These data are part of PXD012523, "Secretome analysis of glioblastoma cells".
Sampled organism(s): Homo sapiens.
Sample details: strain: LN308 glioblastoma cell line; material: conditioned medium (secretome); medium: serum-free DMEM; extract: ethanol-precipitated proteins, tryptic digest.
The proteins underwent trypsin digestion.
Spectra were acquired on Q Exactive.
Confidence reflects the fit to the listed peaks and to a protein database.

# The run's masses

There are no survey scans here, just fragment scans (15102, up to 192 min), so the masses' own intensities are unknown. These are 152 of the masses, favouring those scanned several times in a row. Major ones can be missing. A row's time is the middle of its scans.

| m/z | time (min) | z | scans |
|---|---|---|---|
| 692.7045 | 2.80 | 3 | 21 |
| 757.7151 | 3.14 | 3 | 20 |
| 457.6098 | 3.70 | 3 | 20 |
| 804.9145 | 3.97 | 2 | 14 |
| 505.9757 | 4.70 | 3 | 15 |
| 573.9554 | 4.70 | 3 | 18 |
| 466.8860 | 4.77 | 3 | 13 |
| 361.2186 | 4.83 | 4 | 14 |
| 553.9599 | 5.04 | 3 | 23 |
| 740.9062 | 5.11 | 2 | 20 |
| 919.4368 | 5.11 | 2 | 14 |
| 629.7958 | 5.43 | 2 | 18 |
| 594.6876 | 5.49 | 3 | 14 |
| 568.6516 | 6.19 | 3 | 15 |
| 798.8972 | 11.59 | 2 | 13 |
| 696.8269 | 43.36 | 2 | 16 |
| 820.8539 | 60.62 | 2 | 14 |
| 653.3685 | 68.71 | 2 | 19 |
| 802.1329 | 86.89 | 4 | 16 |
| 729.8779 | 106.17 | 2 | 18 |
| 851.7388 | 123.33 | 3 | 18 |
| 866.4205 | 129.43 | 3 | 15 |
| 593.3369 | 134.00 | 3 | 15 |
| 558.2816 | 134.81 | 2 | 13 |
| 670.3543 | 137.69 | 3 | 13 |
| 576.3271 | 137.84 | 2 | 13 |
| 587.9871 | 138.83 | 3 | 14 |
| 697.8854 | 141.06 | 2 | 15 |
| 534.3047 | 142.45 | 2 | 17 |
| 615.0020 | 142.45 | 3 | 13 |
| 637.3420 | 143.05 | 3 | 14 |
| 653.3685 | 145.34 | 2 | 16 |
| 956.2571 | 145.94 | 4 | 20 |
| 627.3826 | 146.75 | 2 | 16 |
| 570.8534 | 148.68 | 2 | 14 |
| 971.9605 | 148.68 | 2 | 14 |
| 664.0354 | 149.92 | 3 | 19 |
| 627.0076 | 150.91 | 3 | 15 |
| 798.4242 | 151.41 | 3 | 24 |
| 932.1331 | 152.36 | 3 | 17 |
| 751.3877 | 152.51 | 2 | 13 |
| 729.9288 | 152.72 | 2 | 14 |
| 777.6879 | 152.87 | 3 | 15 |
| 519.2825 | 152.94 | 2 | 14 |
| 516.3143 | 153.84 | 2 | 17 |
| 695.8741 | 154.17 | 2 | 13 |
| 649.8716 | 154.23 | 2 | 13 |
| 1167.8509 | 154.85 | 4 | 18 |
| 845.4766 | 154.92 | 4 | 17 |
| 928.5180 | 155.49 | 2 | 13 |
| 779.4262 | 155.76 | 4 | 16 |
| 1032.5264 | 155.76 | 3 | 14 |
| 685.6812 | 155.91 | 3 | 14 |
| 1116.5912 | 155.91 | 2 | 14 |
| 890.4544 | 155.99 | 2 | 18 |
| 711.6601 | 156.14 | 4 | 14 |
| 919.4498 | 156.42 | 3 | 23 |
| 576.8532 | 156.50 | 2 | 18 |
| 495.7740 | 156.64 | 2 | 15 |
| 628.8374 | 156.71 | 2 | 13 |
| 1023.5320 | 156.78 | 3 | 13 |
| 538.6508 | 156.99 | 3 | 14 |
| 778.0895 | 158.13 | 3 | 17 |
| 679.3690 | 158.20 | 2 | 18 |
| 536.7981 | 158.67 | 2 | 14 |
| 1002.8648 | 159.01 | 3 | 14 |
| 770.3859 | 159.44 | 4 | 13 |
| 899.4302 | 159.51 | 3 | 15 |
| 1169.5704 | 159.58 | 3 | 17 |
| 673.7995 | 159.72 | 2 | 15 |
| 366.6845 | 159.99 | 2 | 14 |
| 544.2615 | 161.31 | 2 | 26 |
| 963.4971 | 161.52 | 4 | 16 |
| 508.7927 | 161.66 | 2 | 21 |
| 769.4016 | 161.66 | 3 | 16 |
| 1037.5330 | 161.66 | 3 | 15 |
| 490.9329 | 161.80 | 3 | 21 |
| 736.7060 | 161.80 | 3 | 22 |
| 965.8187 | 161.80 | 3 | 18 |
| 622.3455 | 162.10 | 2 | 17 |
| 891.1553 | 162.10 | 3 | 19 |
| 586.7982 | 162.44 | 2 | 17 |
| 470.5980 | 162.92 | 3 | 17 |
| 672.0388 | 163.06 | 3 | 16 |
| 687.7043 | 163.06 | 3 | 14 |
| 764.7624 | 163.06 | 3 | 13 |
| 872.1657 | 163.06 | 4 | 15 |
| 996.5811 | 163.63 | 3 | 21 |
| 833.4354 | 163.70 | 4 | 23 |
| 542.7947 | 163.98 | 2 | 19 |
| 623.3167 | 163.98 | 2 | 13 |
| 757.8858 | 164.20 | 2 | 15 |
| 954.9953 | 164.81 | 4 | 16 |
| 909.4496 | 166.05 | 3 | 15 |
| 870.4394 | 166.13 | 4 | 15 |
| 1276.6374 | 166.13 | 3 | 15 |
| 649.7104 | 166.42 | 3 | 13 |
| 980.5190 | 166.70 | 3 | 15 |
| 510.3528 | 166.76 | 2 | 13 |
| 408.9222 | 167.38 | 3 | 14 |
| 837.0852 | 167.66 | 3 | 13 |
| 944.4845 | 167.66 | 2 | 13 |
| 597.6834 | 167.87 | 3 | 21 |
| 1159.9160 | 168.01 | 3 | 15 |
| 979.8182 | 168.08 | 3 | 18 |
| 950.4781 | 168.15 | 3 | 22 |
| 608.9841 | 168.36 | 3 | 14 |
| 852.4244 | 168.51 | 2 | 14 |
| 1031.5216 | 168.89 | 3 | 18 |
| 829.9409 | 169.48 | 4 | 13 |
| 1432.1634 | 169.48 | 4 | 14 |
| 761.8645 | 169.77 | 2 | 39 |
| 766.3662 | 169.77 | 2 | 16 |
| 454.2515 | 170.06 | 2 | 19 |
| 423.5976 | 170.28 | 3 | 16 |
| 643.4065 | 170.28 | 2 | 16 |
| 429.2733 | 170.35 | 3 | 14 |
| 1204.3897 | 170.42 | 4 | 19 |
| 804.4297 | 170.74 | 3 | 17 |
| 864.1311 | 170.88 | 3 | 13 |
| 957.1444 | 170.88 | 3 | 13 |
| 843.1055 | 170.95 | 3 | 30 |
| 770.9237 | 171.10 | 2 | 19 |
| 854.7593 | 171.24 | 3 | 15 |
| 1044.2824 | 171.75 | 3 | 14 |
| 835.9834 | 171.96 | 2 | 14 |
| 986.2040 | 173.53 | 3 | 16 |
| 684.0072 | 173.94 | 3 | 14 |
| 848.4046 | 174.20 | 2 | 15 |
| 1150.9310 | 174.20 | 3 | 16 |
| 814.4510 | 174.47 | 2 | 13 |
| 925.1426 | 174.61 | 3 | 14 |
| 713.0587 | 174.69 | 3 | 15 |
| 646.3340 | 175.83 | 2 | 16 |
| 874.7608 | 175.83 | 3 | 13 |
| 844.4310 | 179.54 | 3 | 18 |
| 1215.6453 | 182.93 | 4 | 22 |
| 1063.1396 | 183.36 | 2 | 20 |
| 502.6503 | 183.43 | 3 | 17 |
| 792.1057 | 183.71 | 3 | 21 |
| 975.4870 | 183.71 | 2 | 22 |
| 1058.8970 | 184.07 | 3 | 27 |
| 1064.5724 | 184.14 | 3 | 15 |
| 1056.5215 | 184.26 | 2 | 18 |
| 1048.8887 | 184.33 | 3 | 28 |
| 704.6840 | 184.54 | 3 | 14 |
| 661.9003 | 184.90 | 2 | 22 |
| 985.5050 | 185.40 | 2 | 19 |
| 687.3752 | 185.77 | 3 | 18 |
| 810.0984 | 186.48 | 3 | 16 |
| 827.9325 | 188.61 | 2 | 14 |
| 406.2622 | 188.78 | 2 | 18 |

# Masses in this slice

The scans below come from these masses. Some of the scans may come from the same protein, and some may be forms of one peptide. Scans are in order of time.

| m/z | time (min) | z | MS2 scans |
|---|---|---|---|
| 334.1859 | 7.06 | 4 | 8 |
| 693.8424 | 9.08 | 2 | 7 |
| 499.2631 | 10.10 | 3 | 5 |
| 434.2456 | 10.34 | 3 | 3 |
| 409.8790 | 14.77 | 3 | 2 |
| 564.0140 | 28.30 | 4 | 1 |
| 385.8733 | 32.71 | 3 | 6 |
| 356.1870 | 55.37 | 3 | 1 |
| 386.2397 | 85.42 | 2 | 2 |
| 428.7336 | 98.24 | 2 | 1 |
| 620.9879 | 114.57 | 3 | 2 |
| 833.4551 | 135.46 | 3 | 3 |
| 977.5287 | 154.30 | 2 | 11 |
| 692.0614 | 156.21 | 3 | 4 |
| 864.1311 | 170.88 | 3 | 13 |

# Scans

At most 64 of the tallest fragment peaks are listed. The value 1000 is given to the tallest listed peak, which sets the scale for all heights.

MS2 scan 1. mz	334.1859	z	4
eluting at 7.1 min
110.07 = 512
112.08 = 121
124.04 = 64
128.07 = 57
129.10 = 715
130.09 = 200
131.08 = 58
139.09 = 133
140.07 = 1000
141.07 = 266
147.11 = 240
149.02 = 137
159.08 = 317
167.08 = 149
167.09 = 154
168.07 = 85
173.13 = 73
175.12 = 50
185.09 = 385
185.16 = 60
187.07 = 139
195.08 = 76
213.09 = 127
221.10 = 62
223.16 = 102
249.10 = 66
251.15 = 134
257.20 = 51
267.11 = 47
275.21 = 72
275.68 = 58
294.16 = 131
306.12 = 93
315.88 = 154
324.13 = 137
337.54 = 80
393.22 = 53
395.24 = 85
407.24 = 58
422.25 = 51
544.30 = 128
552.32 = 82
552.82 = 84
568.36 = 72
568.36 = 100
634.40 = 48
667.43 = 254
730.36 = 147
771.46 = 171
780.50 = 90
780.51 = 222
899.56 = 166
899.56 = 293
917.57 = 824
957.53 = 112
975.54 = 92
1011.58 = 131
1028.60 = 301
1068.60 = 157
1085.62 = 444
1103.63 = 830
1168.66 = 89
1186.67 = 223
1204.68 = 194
What it could be: none found

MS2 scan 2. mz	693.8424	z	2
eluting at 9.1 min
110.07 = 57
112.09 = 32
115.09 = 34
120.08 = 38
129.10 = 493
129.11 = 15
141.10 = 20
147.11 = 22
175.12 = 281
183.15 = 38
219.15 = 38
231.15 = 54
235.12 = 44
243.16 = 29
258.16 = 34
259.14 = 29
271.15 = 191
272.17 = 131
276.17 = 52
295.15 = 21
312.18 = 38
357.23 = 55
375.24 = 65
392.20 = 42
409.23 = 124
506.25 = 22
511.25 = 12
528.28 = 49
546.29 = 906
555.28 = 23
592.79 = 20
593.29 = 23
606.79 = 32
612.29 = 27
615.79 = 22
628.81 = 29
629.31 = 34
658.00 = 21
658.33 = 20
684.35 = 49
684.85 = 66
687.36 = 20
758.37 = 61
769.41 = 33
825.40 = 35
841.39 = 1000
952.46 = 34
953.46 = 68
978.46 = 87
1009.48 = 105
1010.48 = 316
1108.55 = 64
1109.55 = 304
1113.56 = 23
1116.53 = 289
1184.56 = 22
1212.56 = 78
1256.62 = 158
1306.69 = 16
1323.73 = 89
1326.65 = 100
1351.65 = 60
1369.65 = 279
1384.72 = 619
What it could be:
- GGRPGGFPDHPHR (0.99)
Marked peaks: 175.12 y1; 312.18 y2; 409.23 y3; 546.29 y4; 758.37 y6; 1116.53 y10; 271.15 b3; 629.31 b7; 841.39 b9; 978.46 b10; 1212.56 b12; 606.79 b12++; 295.15 y2-NH3; 392.20 y3-NH3; 528.28 y4-H2O; 612.29 b7-NH3; 243.16 a3; 235.12 int. HP; 110.07 imm. H; 112.09 imm. R-NH3; 120.08 imm. F

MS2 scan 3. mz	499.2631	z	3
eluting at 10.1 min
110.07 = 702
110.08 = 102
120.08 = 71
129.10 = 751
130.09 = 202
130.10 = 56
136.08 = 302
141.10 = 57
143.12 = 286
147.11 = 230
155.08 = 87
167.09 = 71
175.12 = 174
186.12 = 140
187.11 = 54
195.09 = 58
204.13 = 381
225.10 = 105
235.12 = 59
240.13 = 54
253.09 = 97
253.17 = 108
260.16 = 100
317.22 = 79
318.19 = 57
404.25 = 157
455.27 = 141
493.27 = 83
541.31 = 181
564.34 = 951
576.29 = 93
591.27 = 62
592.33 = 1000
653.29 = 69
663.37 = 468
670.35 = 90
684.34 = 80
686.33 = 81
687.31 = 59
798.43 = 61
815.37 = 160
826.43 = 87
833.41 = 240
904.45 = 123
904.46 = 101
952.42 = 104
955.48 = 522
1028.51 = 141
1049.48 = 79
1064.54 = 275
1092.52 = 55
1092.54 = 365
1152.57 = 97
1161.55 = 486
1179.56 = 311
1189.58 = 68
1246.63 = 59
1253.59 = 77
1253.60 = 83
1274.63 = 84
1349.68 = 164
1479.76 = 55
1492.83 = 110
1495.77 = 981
What it could be:
- [Carbamidomethyl]-LRQHAYEHSLGK (0.65)
- anything else (0.35)
Marked peaks: 147.11 y1; 204.13 y2; 317.22 y3; 404.25 y4; 541.31 y5; 670.35 y6; 833.41 y7; 904.46 y8; 455.27 b3; 592.33 b4; 663.37 b5; 826.43 b6; 955.48 b7; 1092.54 b8; 1179.56 b9; 1349.68 b11; 129.10 y1-H2O; 130.09 y1-NH3; 186.12 y2-H2O; 187.11 y2-NH3; 576.29 y10-H2O++; 1161.55 b9-H2O; 1274.63 b10-H2O; 143.12 a1; 564.34 a4; 1064.54 a8; 1495.77 parent; 225.10 int. HS; 493.27 int. RQHA; 110.07 imm. H; 136.08 imm. Y; 130.10 y1-H2O isotope

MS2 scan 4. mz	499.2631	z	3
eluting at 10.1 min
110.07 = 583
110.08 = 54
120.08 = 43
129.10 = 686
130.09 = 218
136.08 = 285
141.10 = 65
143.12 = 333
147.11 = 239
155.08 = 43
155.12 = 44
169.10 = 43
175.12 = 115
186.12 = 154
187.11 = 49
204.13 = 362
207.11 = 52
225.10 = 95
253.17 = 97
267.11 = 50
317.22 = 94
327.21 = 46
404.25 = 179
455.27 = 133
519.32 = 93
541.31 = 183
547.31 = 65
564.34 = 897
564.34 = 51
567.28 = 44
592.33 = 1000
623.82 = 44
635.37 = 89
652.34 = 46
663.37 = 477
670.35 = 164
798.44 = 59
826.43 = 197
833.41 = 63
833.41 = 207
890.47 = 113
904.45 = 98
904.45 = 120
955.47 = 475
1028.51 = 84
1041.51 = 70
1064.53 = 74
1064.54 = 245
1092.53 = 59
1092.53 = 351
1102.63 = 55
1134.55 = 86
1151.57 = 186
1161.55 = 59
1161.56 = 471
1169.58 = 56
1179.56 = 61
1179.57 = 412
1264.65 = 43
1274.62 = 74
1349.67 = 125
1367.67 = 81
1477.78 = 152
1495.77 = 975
What it could be:
- [Carbamidomethyl]-LRQHAYEHSLGK (0.75)
- anything else (0.25)
Marked peaks: 147.11 y1; 204.13 y2; 317.22 y3; 404.25 y4; 541.31 y5; 670.35 y6; 833.41 y7; 904.45 y8; 1041.51 y9; 1169.58 y10; 327.21 b2; 455.27 b3; 592.33 b4; 663.37 b5; 826.43 b6; 955.47 b7; 1092.53 b8; 1179.57 b9; 1349.67 b11; 129.10 y1-H2O; 130.09 y1-NH3; 186.12 y2-H2O; 187.11 y2-NH3; 652.34 y6-H2O; 1151.57 y10-H2O; 1161.56 b9-H2O; 1274.62 b10-H2O; 143.12 a1; 564.34 a4; 635.37 a5; 798.44 a6; 1064.54 a8; 1495.77 parent; 225.10 int. HS; 267.11 int. EH; 110.07 imm. H; 136.08 imm. Y

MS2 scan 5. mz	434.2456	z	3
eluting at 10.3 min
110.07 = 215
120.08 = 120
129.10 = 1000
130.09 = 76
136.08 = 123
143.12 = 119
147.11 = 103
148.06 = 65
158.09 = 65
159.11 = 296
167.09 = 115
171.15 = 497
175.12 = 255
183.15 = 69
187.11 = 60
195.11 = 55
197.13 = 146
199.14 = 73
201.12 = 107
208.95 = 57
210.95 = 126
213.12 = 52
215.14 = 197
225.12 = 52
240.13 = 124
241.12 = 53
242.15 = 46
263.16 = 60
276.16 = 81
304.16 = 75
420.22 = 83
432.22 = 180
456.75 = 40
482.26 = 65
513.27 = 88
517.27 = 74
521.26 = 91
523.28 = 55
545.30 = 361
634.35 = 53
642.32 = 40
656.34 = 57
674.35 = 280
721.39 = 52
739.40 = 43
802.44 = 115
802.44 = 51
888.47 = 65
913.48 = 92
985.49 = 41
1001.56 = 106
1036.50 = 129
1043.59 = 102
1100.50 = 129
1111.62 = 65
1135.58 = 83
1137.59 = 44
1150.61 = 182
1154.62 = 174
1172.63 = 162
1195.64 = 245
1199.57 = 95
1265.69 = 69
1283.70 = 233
What it could be:
- KELQKELQER (0.99)
Marked peaks: 175.12 y1; 304.16 y2; 432.22 y3; 545.30 y4; 674.35 y5; 802.44 y6; 1043.59 y8; 1172.63 y9; 158.09 y1-NH3; 656.34 y5-H2O; 913.48 y7-NH3; 456.75 y7-H2O++; 1154.62 y9-H2O; 240.13 b2-H2O; 241.12 b2-NH3; 482.26 b4-NH3; 739.40 b6-NH3

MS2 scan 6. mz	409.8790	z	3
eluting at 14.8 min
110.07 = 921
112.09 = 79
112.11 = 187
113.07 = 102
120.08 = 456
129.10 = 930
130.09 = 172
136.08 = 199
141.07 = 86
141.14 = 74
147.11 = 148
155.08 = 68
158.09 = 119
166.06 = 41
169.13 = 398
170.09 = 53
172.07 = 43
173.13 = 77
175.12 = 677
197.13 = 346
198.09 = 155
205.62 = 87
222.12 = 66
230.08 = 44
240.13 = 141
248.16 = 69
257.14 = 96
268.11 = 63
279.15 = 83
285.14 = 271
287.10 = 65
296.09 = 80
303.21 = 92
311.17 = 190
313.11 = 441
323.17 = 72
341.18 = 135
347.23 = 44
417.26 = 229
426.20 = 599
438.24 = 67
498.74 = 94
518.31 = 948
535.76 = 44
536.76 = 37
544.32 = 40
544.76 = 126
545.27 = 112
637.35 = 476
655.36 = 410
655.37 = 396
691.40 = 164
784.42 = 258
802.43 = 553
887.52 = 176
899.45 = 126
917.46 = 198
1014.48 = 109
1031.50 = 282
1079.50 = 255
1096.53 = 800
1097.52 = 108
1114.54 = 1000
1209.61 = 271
What it could be:
- [Delta:H(2)C(2)]-LGNDFHTNKR (0.90)
Marked peaks: 175.12 y1; 303.21 y2; 417.26 y3; 518.31 y4; 655.36 y5; 802.43 y6; 917.46 y7; 1031.50 y8; 544.76 y9++; 197.13 b2; 311.17 b3; 426.20 b4; 158.09 y1-NH3; 637.35 y5-H2O; 784.42 y6-H2O; 899.45 y7-H2O; 1014.48 y8-NH3; 535.76 y9-H2O++; 112.11 a1; 169.13 a2; 172.07 int. GN; 230.08 int. ND; 257.14 int. FH-CO; 285.14 int. FH; 287.10 int. GND; 110.07 imm. H; 112.09 imm. R-NH3; 120.08 imm. F

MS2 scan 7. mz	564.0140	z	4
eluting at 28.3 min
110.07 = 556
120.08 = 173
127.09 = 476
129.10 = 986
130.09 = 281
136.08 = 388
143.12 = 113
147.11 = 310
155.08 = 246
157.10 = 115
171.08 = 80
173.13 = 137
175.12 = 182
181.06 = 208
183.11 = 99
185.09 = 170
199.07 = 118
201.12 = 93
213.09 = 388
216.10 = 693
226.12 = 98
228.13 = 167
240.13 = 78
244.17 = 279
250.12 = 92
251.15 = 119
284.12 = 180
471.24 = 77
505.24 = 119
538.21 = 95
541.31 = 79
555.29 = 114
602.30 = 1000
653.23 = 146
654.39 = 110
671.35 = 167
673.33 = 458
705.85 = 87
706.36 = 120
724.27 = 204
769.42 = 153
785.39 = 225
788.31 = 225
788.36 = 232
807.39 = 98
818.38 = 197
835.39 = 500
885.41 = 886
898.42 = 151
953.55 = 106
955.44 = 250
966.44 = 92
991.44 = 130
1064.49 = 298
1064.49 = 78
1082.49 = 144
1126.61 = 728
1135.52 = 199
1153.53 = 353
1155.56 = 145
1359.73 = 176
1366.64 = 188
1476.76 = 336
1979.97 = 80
What it could be:
- SQPPEKTEESPSAPDAPTC[Carbamidomethyl]PK (0.90)
Marked peaks: 147.11 y1; 244.17 y2; 505.24 y4; 602.30 y5; 673.33 y6; 788.36 y7; 885.41 y8; 216.10 b2; 129.10 y1-H2O; 130.09 y1-NH3; 199.07 b2-NH3; 284.12 int. APD

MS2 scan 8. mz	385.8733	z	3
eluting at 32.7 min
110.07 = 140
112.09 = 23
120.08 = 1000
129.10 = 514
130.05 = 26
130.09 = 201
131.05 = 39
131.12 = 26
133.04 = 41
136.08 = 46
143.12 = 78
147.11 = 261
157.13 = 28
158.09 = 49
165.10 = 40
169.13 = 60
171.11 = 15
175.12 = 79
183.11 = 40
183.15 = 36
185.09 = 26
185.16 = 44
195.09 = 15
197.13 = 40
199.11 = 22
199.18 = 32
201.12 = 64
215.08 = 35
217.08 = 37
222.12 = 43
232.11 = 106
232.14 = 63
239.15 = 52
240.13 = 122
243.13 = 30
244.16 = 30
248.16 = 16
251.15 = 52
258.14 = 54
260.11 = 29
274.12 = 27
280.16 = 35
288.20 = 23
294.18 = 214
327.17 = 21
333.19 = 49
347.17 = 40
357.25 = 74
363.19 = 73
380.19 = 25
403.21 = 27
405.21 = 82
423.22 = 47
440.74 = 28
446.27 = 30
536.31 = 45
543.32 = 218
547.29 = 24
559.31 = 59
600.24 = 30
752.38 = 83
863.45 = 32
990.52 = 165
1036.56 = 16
What it could be:
- FQKSELEFK (0.99)
Marked peaks: 147.11 y1; 294.18 y2; 423.22 y3; 536.31 y4; 752.38 y6; 440.74 y7++; 129.10 y1-H2O; 130.09 y1-NH3; 405.21 y3-H2O; 863.45 y7-NH3; 990.52 y8-H2O; 380.19 parent-NH3+++; 217.08 int. SE; 243.13 int. EL; 120.08 imm. F

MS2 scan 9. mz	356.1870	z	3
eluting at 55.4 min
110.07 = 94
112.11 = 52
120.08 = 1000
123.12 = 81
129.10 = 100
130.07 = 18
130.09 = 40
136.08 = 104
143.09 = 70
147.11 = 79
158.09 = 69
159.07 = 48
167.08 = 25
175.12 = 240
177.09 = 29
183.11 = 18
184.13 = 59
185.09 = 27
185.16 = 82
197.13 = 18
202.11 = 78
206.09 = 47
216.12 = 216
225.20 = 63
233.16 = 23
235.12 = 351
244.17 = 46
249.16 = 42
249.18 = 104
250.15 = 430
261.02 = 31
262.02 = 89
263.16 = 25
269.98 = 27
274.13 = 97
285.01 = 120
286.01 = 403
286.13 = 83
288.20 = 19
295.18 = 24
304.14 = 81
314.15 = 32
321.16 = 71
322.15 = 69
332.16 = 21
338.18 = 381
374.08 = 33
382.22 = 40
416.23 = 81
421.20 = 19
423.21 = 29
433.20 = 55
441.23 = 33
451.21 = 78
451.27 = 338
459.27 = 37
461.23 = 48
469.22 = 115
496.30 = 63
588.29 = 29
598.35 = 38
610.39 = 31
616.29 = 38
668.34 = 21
What it could be:
- HPSFFLYR (0.99)
Marked peaks: 175.12 y1; 338.18 y2; 451.27 y3; 235.12 b2; 322.15 b3; 469.22 b4; 616.29 b5; 158.09 y1-NH3; 321.16 y2-NH3; 304.14 b3-H2O; 451.21 b4-H2O; 441.23 a4; 588.29 a5; 167.08 int. PS-H2O; 185.09 int. PS; 314.15 int. PSF-H2O; 332.16 int. PSF; 110.07 imm. H; 120.08 imm. F; 136.08 imm. Y

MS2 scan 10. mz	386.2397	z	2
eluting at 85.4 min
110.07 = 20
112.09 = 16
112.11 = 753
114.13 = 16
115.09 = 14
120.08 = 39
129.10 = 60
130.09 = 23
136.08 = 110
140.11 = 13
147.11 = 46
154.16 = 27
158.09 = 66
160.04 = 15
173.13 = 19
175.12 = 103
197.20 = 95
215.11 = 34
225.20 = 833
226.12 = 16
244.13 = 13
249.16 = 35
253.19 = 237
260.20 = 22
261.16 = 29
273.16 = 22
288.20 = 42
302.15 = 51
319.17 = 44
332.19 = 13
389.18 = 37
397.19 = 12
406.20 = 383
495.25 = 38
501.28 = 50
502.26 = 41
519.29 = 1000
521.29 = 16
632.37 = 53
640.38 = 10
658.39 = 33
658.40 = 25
What it could be:
- [Delta:H(2)C(2)]-ILLSSGR (0.85)
- anything else (0.15)
Marked peaks: 175.12 y1; 319.17 y3; 406.20 y4; 519.29 y5; 632.37 y6; 140.11 b1; 253.19 b2; 158.09 y1-NH3; 215.11 y2-NH3; 302.15 y3-NH3; 389.18 y4-NH3; 501.28 y5-H2O; 502.26 y5-NH3; 112.11 a1; 225.20 a2; 112.09 imm. R-NH3

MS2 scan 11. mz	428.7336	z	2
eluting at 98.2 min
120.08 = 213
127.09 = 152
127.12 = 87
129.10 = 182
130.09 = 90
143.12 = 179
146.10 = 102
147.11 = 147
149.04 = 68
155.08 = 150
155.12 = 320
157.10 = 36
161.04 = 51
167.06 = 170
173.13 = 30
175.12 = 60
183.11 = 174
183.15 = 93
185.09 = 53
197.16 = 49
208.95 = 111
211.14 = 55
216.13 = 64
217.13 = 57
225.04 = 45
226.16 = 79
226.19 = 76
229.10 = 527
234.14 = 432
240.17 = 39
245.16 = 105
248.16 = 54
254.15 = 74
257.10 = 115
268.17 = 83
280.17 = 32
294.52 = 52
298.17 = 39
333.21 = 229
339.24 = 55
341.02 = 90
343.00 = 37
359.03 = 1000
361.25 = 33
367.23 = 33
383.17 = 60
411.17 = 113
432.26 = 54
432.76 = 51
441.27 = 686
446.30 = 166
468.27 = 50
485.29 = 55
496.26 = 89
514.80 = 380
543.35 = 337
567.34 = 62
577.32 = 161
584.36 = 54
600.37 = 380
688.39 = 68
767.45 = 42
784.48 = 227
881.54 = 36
What it could be:
- C[Pyro-carbamidomethyl]LGPLVSK (0.75)
- anything else (0.25)
Marked peaks: 147.11 y1; 234.14 y2; 333.21 y3; 446.30 y4; 543.35 y5; 600.37 y6; 257.10 b2; 411.17 b4; 129.10 y1-H2O; 130.09 y1-NH3; 216.13 y2-H2O; 229.10 a2; 383.17 a4; 268.17 int. LGP; 367.23 int. GPLV

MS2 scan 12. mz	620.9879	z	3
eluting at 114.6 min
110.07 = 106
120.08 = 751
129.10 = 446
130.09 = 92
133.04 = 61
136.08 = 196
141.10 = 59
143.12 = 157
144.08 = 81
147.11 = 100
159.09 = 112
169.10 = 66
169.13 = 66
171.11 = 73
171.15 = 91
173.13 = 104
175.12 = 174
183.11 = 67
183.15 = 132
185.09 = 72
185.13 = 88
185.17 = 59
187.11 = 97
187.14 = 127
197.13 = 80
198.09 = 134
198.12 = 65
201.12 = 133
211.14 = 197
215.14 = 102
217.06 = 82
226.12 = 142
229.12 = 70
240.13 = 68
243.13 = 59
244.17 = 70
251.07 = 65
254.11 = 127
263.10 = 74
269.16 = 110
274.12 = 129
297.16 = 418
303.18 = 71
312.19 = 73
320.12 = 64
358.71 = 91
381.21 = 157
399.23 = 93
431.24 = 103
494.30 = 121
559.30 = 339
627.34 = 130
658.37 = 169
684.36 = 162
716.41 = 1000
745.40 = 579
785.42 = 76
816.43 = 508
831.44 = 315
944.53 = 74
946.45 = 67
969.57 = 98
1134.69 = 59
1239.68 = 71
What it could be:
- [Delta:H(2)C(2)]-IATSLDGFDVASVQQQR (0.85)
- anything else (0.15)
Marked peaks: 175.12 y1; 303.18 y2; 431.24 y3; 559.30 y4; 658.37 y5; 745.40 y6; 816.43 y7; 211.14 b2; 312.19 b3; 399.23 b4; 627.34 b6; 684.36 b7; 946.45 b9; 381.21 b4-H2O; 494.30 b5-H2O; 183.15 a2; 143.12 int. VA-CO; 169.10 int. SV-H2O; 171.11 int. VA; 173.13 int. SL-CO; 183.11 int. SL-H2O; 187.11 int. SV; 201.12 int. SL; 229.12 int. LD; 263.10 int. FD; 320.12 int. DGF; 120.08 imm. F

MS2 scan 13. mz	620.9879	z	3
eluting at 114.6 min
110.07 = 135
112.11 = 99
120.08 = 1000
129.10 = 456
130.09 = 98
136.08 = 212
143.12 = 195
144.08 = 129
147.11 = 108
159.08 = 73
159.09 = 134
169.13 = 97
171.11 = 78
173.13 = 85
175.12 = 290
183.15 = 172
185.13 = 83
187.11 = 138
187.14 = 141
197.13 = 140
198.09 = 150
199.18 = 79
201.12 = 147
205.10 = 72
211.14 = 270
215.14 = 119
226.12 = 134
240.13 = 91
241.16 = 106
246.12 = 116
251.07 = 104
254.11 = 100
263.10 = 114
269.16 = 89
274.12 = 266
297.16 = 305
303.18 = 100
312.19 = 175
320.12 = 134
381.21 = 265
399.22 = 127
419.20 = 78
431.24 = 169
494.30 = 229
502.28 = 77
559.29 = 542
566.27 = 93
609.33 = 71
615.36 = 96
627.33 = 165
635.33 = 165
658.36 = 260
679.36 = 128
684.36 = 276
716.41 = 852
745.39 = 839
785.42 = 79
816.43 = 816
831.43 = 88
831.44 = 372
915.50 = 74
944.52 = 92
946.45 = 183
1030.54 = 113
Same precursor as scan 12 and at about the same time. Shared peaks include scan 12's b9, y1, y2, y3, y4, y5, y6 and y7.
What it could be:
- [Delta:H(2)C(2)]-IATSLDGFDVASVQQQR (0.85)
- anything else (0.15)
Marked peaks: 175.12 y1; 303.18 y2; 431.24 y3; 559.29 y4; 658.36 y5; 745.39 y6; 816.43 y7; 915.50 y8; 211.14 b2; 312.19 b3; 399.22 b4; 627.33 b6; 684.36 b7; 946.45 b9; 381.21 b4-H2O; 494.30 b5-H2O; 609.33 b6-H2O; 112.11 a1; 183.15 a2; 143.12 int. VA-CO; 159.08 int. AS; 171.11 int. VA; 173.13 int. SL-CO; 187.11 int. SV; 201.12 int. SL; 205.10 int. GF; 263.10 int. FD; 320.12 int. DGF; 120.08 imm. F

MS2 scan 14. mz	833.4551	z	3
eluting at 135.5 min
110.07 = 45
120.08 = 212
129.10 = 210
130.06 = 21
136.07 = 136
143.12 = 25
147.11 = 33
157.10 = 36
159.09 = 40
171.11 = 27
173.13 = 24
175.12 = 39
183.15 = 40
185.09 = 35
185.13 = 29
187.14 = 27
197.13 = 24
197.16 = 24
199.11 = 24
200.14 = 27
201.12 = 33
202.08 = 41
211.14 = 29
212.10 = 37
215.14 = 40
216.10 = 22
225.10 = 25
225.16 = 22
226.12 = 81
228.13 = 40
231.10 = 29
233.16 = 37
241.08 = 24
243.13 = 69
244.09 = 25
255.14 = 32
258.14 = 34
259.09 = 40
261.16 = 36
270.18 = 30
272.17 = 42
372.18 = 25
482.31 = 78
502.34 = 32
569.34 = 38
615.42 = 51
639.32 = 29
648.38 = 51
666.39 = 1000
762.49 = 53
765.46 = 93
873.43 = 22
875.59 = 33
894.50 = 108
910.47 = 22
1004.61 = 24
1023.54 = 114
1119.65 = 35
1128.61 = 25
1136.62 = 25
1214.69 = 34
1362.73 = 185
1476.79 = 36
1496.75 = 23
What it could be:
- KLLFLFLEDNELEEVPSPLPR (0.99)
Marked peaks: 175.12 y1; 272.17 y2; 482.31 y4; 569.34 y5; 666.39 y6; 765.46 y7; 894.50 y8; 1023.54 y9; 1136.62 y10; 502.34 b4; 615.42 b5; 762.49 b6; 1004.61 b8; 1119.65 b9; 1362.73 b11; 255.14 y2-NH3; 648.38 y6-H2O; 225.16 b2-NH3; 157.10 int. PS-CO; 183.15 int. PL-CO; 185.09 int. PS; 197.13 int. VP; 211.14 int. PL; 215.14 int. LE-CO; 216.10 int. NE-CO; 231.10 int. EE-CO; 233.16 int. LF-CO; 241.08 int. EE-H2O; 243.13 int. LE; 244.09 int. NE; 259.09 int. EE; 261.16 int. LF; 372.18 int. ELE; 120.08 imm. F

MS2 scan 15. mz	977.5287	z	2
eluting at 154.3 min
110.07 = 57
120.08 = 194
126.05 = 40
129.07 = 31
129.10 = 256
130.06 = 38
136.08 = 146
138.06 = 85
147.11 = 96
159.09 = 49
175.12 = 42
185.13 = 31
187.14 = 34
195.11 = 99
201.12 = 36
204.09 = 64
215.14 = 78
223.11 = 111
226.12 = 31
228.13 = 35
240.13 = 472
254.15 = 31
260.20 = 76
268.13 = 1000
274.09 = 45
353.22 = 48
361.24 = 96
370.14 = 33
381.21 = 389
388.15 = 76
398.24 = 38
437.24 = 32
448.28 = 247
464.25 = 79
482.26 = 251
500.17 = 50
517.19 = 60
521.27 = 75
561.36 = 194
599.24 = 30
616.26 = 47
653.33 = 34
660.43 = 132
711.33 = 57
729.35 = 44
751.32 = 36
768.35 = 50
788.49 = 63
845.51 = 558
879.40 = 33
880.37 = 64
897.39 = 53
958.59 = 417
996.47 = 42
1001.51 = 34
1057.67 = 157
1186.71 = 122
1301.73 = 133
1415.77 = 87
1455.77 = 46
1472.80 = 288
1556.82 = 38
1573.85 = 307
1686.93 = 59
What it could be:
- AVN[Ammonia-loss]ITSENLIDDVVSLIR (0.35)
- anything else (0.65)
Marked peaks: 175.12 y1; 1472.80 y13; 1573.85 y14; 1686.93 y15; 268.13 b3; 381.21 b4; 482.26 b5; 1455.77 y13-NH3; 1556.82 y14-NH3; 464.25 b5-H2O; 240.13 a3; 353.22 a4

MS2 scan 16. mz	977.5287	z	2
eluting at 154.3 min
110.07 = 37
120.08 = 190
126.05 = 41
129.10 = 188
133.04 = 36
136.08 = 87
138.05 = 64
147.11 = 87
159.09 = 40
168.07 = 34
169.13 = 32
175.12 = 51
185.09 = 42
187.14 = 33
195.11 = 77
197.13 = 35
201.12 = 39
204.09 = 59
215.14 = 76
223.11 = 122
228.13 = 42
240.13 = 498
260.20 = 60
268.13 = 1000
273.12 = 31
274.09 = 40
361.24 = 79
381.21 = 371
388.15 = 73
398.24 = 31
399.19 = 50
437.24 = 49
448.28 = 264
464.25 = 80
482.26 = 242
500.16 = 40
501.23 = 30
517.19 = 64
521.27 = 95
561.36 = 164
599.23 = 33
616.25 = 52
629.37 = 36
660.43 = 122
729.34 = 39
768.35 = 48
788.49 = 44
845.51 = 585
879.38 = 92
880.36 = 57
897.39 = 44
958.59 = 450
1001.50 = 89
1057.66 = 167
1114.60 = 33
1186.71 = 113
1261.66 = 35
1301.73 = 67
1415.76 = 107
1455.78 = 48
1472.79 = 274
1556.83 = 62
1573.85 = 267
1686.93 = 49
What it could be: unassigned

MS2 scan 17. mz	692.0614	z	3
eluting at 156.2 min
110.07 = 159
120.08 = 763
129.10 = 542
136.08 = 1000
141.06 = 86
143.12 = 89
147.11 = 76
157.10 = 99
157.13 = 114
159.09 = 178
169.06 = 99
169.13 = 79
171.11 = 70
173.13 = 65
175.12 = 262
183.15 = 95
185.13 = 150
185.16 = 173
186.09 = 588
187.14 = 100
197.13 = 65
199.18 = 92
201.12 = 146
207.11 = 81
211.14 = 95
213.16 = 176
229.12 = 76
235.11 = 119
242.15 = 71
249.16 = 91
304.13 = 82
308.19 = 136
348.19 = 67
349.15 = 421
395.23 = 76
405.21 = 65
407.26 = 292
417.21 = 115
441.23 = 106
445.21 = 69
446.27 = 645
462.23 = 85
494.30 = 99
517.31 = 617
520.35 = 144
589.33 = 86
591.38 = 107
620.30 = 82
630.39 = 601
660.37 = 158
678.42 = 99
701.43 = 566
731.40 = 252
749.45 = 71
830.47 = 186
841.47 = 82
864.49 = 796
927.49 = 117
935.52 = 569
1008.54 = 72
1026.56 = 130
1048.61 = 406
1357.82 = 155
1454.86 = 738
What it could be:
- ANYLASPPLVIAYAIAGTIR (0.99)
Marked peaks: 175.12 y1; 446.27 y4; 517.31 y5; 630.39 y6; 701.43 y7; 864.49 y8; 935.52 y9; 1048.61 y10; 1357.82 y13; 1454.86 y14; 186.09 b2; 349.15 b3; 462.23 b4; 620.30 b6; 927.49 b9; 1026.56 b10; 169.06 b2-NH3; 445.21 b4-NH3; 1008.54 b10-H2O; 157.13 int. LA-CO; 183.15 int. PL-CO; 185.13 int. LA; 185.16 int. LV-CO; 207.11 int. AY-CO; 211.14 int. PL; 213.16 int. LV; 235.11 int. AY; 242.15 int. IAG; 308.19 int. PPL; 348.19 int. YLA; 395.23 int. SPPL; 407.26 int. PPLV; 520.35 int. PPLVI; 591.38 int. PPLVIA; 136.08 imm. Y

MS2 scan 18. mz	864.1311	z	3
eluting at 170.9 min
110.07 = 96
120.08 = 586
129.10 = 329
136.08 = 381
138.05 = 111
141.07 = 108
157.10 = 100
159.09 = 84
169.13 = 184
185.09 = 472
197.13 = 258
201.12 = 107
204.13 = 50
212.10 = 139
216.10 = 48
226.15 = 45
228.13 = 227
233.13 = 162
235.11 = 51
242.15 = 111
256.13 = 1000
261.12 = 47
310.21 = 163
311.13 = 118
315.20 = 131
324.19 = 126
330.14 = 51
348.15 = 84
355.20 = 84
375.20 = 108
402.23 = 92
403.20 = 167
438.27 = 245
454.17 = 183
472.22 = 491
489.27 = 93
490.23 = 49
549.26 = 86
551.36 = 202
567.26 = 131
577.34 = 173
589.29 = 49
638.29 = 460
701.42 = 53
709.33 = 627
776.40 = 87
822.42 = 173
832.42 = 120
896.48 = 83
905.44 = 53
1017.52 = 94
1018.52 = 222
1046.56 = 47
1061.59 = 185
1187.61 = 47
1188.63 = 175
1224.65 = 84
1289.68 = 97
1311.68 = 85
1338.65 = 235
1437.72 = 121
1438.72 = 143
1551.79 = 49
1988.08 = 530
What it could be:
- [Delta:H(2)C(2)]-TGAFSIPVIQIVYETLKDQQEGK (0.85)
- anything else (0.15)
Marked peaks: 204.13 y2; 589.29 y5; 832.42 y7; 1046.56 y9; 1338.65 y11; 1437.72 y12; 896.48 y15++; 1988.08 y17; 185.09 b2; 256.13 b3; 403.20 b4; 490.23 b5; 129.10 y1-H2O; 472.22 b5-H2O; 157.10 a2; 228.13 a3; 375.20 a4; 169.13 int. PV-CO; 197.13 int. PV; 201.12 int. SI; 235.11 int. FS; 242.15 int. IQ; 310.21 int. IPV; 551.36 int. PVIQI; 120.08 imm. F; 136.08 imm. Y; 1438.72 y12 isotope

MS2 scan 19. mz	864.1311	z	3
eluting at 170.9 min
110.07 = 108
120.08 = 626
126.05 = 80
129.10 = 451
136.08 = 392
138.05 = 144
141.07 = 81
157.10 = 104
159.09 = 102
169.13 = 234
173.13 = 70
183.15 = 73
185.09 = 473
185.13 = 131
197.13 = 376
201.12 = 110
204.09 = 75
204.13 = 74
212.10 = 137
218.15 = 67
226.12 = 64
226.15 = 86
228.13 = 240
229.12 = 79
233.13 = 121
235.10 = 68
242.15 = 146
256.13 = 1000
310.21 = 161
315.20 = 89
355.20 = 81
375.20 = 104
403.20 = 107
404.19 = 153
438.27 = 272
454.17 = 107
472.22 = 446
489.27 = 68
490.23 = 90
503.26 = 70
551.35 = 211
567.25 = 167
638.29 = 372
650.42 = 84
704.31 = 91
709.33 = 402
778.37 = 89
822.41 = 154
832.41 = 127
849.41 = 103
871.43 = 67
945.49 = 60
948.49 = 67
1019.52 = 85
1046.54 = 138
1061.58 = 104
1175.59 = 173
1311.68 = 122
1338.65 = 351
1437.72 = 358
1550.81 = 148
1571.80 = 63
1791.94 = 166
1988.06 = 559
Same precursor as scan 18 and at about the same time. Shared peaks include that scan's b4, b5, y2, y7, y9, y11, y12 and y17.
What it could be:
- [Delta:H(2)C(2)]-TGAFSIPVIQIVYETLKDQQEGK (0.85)
- anything else (0.15)
Marked peaks: 204.13 y2; 704.31 y6; 832.41 y7; 945.49 y8; 1046.54 y9; 1175.59 y10; 1338.65 y11; 1437.72 y12; 1550.81 y13; 1791.94 y15; 1988.06 y17; 185.09 b2; 256.13 b3; 403.20 b4; 490.23 b5; 129.10 y1-H2O; 472.22 b5-H2O; 157.10 a2; 228.13 a3; 375.20 a4; 169.13 int. PV-CO; 173.13 int. SI-CO; 197.13 int. PV; 201.12 int. SI; 235.10 int. FS; 242.15 int. IQ; 310.21 int. IPV; 551.35 int. PVIQI; 650.42 int. PVIQIV; 120.08 imm. F; 136.08 imm. Y

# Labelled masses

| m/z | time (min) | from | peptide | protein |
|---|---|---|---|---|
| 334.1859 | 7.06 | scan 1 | no label | - |
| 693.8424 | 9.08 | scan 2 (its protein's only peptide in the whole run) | GGRPGGFPDHPHR | PIR (rests on one peptide) |
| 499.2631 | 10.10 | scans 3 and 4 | [Carbamidomethyl]-LRQHAYEHSLGK (uncertain) | PLIN3, if the peptide is right |
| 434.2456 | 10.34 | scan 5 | KELQKELQER | BZW2 |
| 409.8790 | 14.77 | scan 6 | [Delta:H(2)C(2)]-LGNDFHTNKR | RPS17 |
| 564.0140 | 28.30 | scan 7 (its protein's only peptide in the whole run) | SQPPEKTEESPSAPDAPTC[Carbamidomethyl]PK | PCOLCE (rests on one peptide) |
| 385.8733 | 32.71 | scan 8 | FQKSELEFK | NANS |
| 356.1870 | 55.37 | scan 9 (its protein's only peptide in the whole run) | HPSFFLYR | CTSS (rests on one peptide) |
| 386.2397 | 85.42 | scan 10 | [Delta:H(2)C(2)]-ILLSSGR | CCT2 (or a close relative) |
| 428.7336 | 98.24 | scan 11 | C[Pyro-carbamidomethyl]LGPLVSK (uncertain) | CAND1, if the peptide is right |
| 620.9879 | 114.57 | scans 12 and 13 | [Delta:H(2)C(2)]-IATSLDGFDVASVQQQR | PLIN3 |
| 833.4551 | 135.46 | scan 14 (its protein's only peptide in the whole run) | KLLFLFLEDNELEEVPSPLPR | KERA (rests on one peptide) |
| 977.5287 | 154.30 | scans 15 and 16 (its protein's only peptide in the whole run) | AVN[Ammonia-loss]ITSENLIDDVVSLIR (only a guess) | C9, if the peptide is right (rests on one peptide) |
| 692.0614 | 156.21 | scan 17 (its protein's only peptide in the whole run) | ANYLASPPLVIAYAIAGTIR | ACO1 (rests on one peptide) |
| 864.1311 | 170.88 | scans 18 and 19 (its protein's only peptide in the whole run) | [Delta:H(2)C(2)]-TGAFSIPVIQIVYETLKDQQEGK | DDX1 (rests on one peptide) |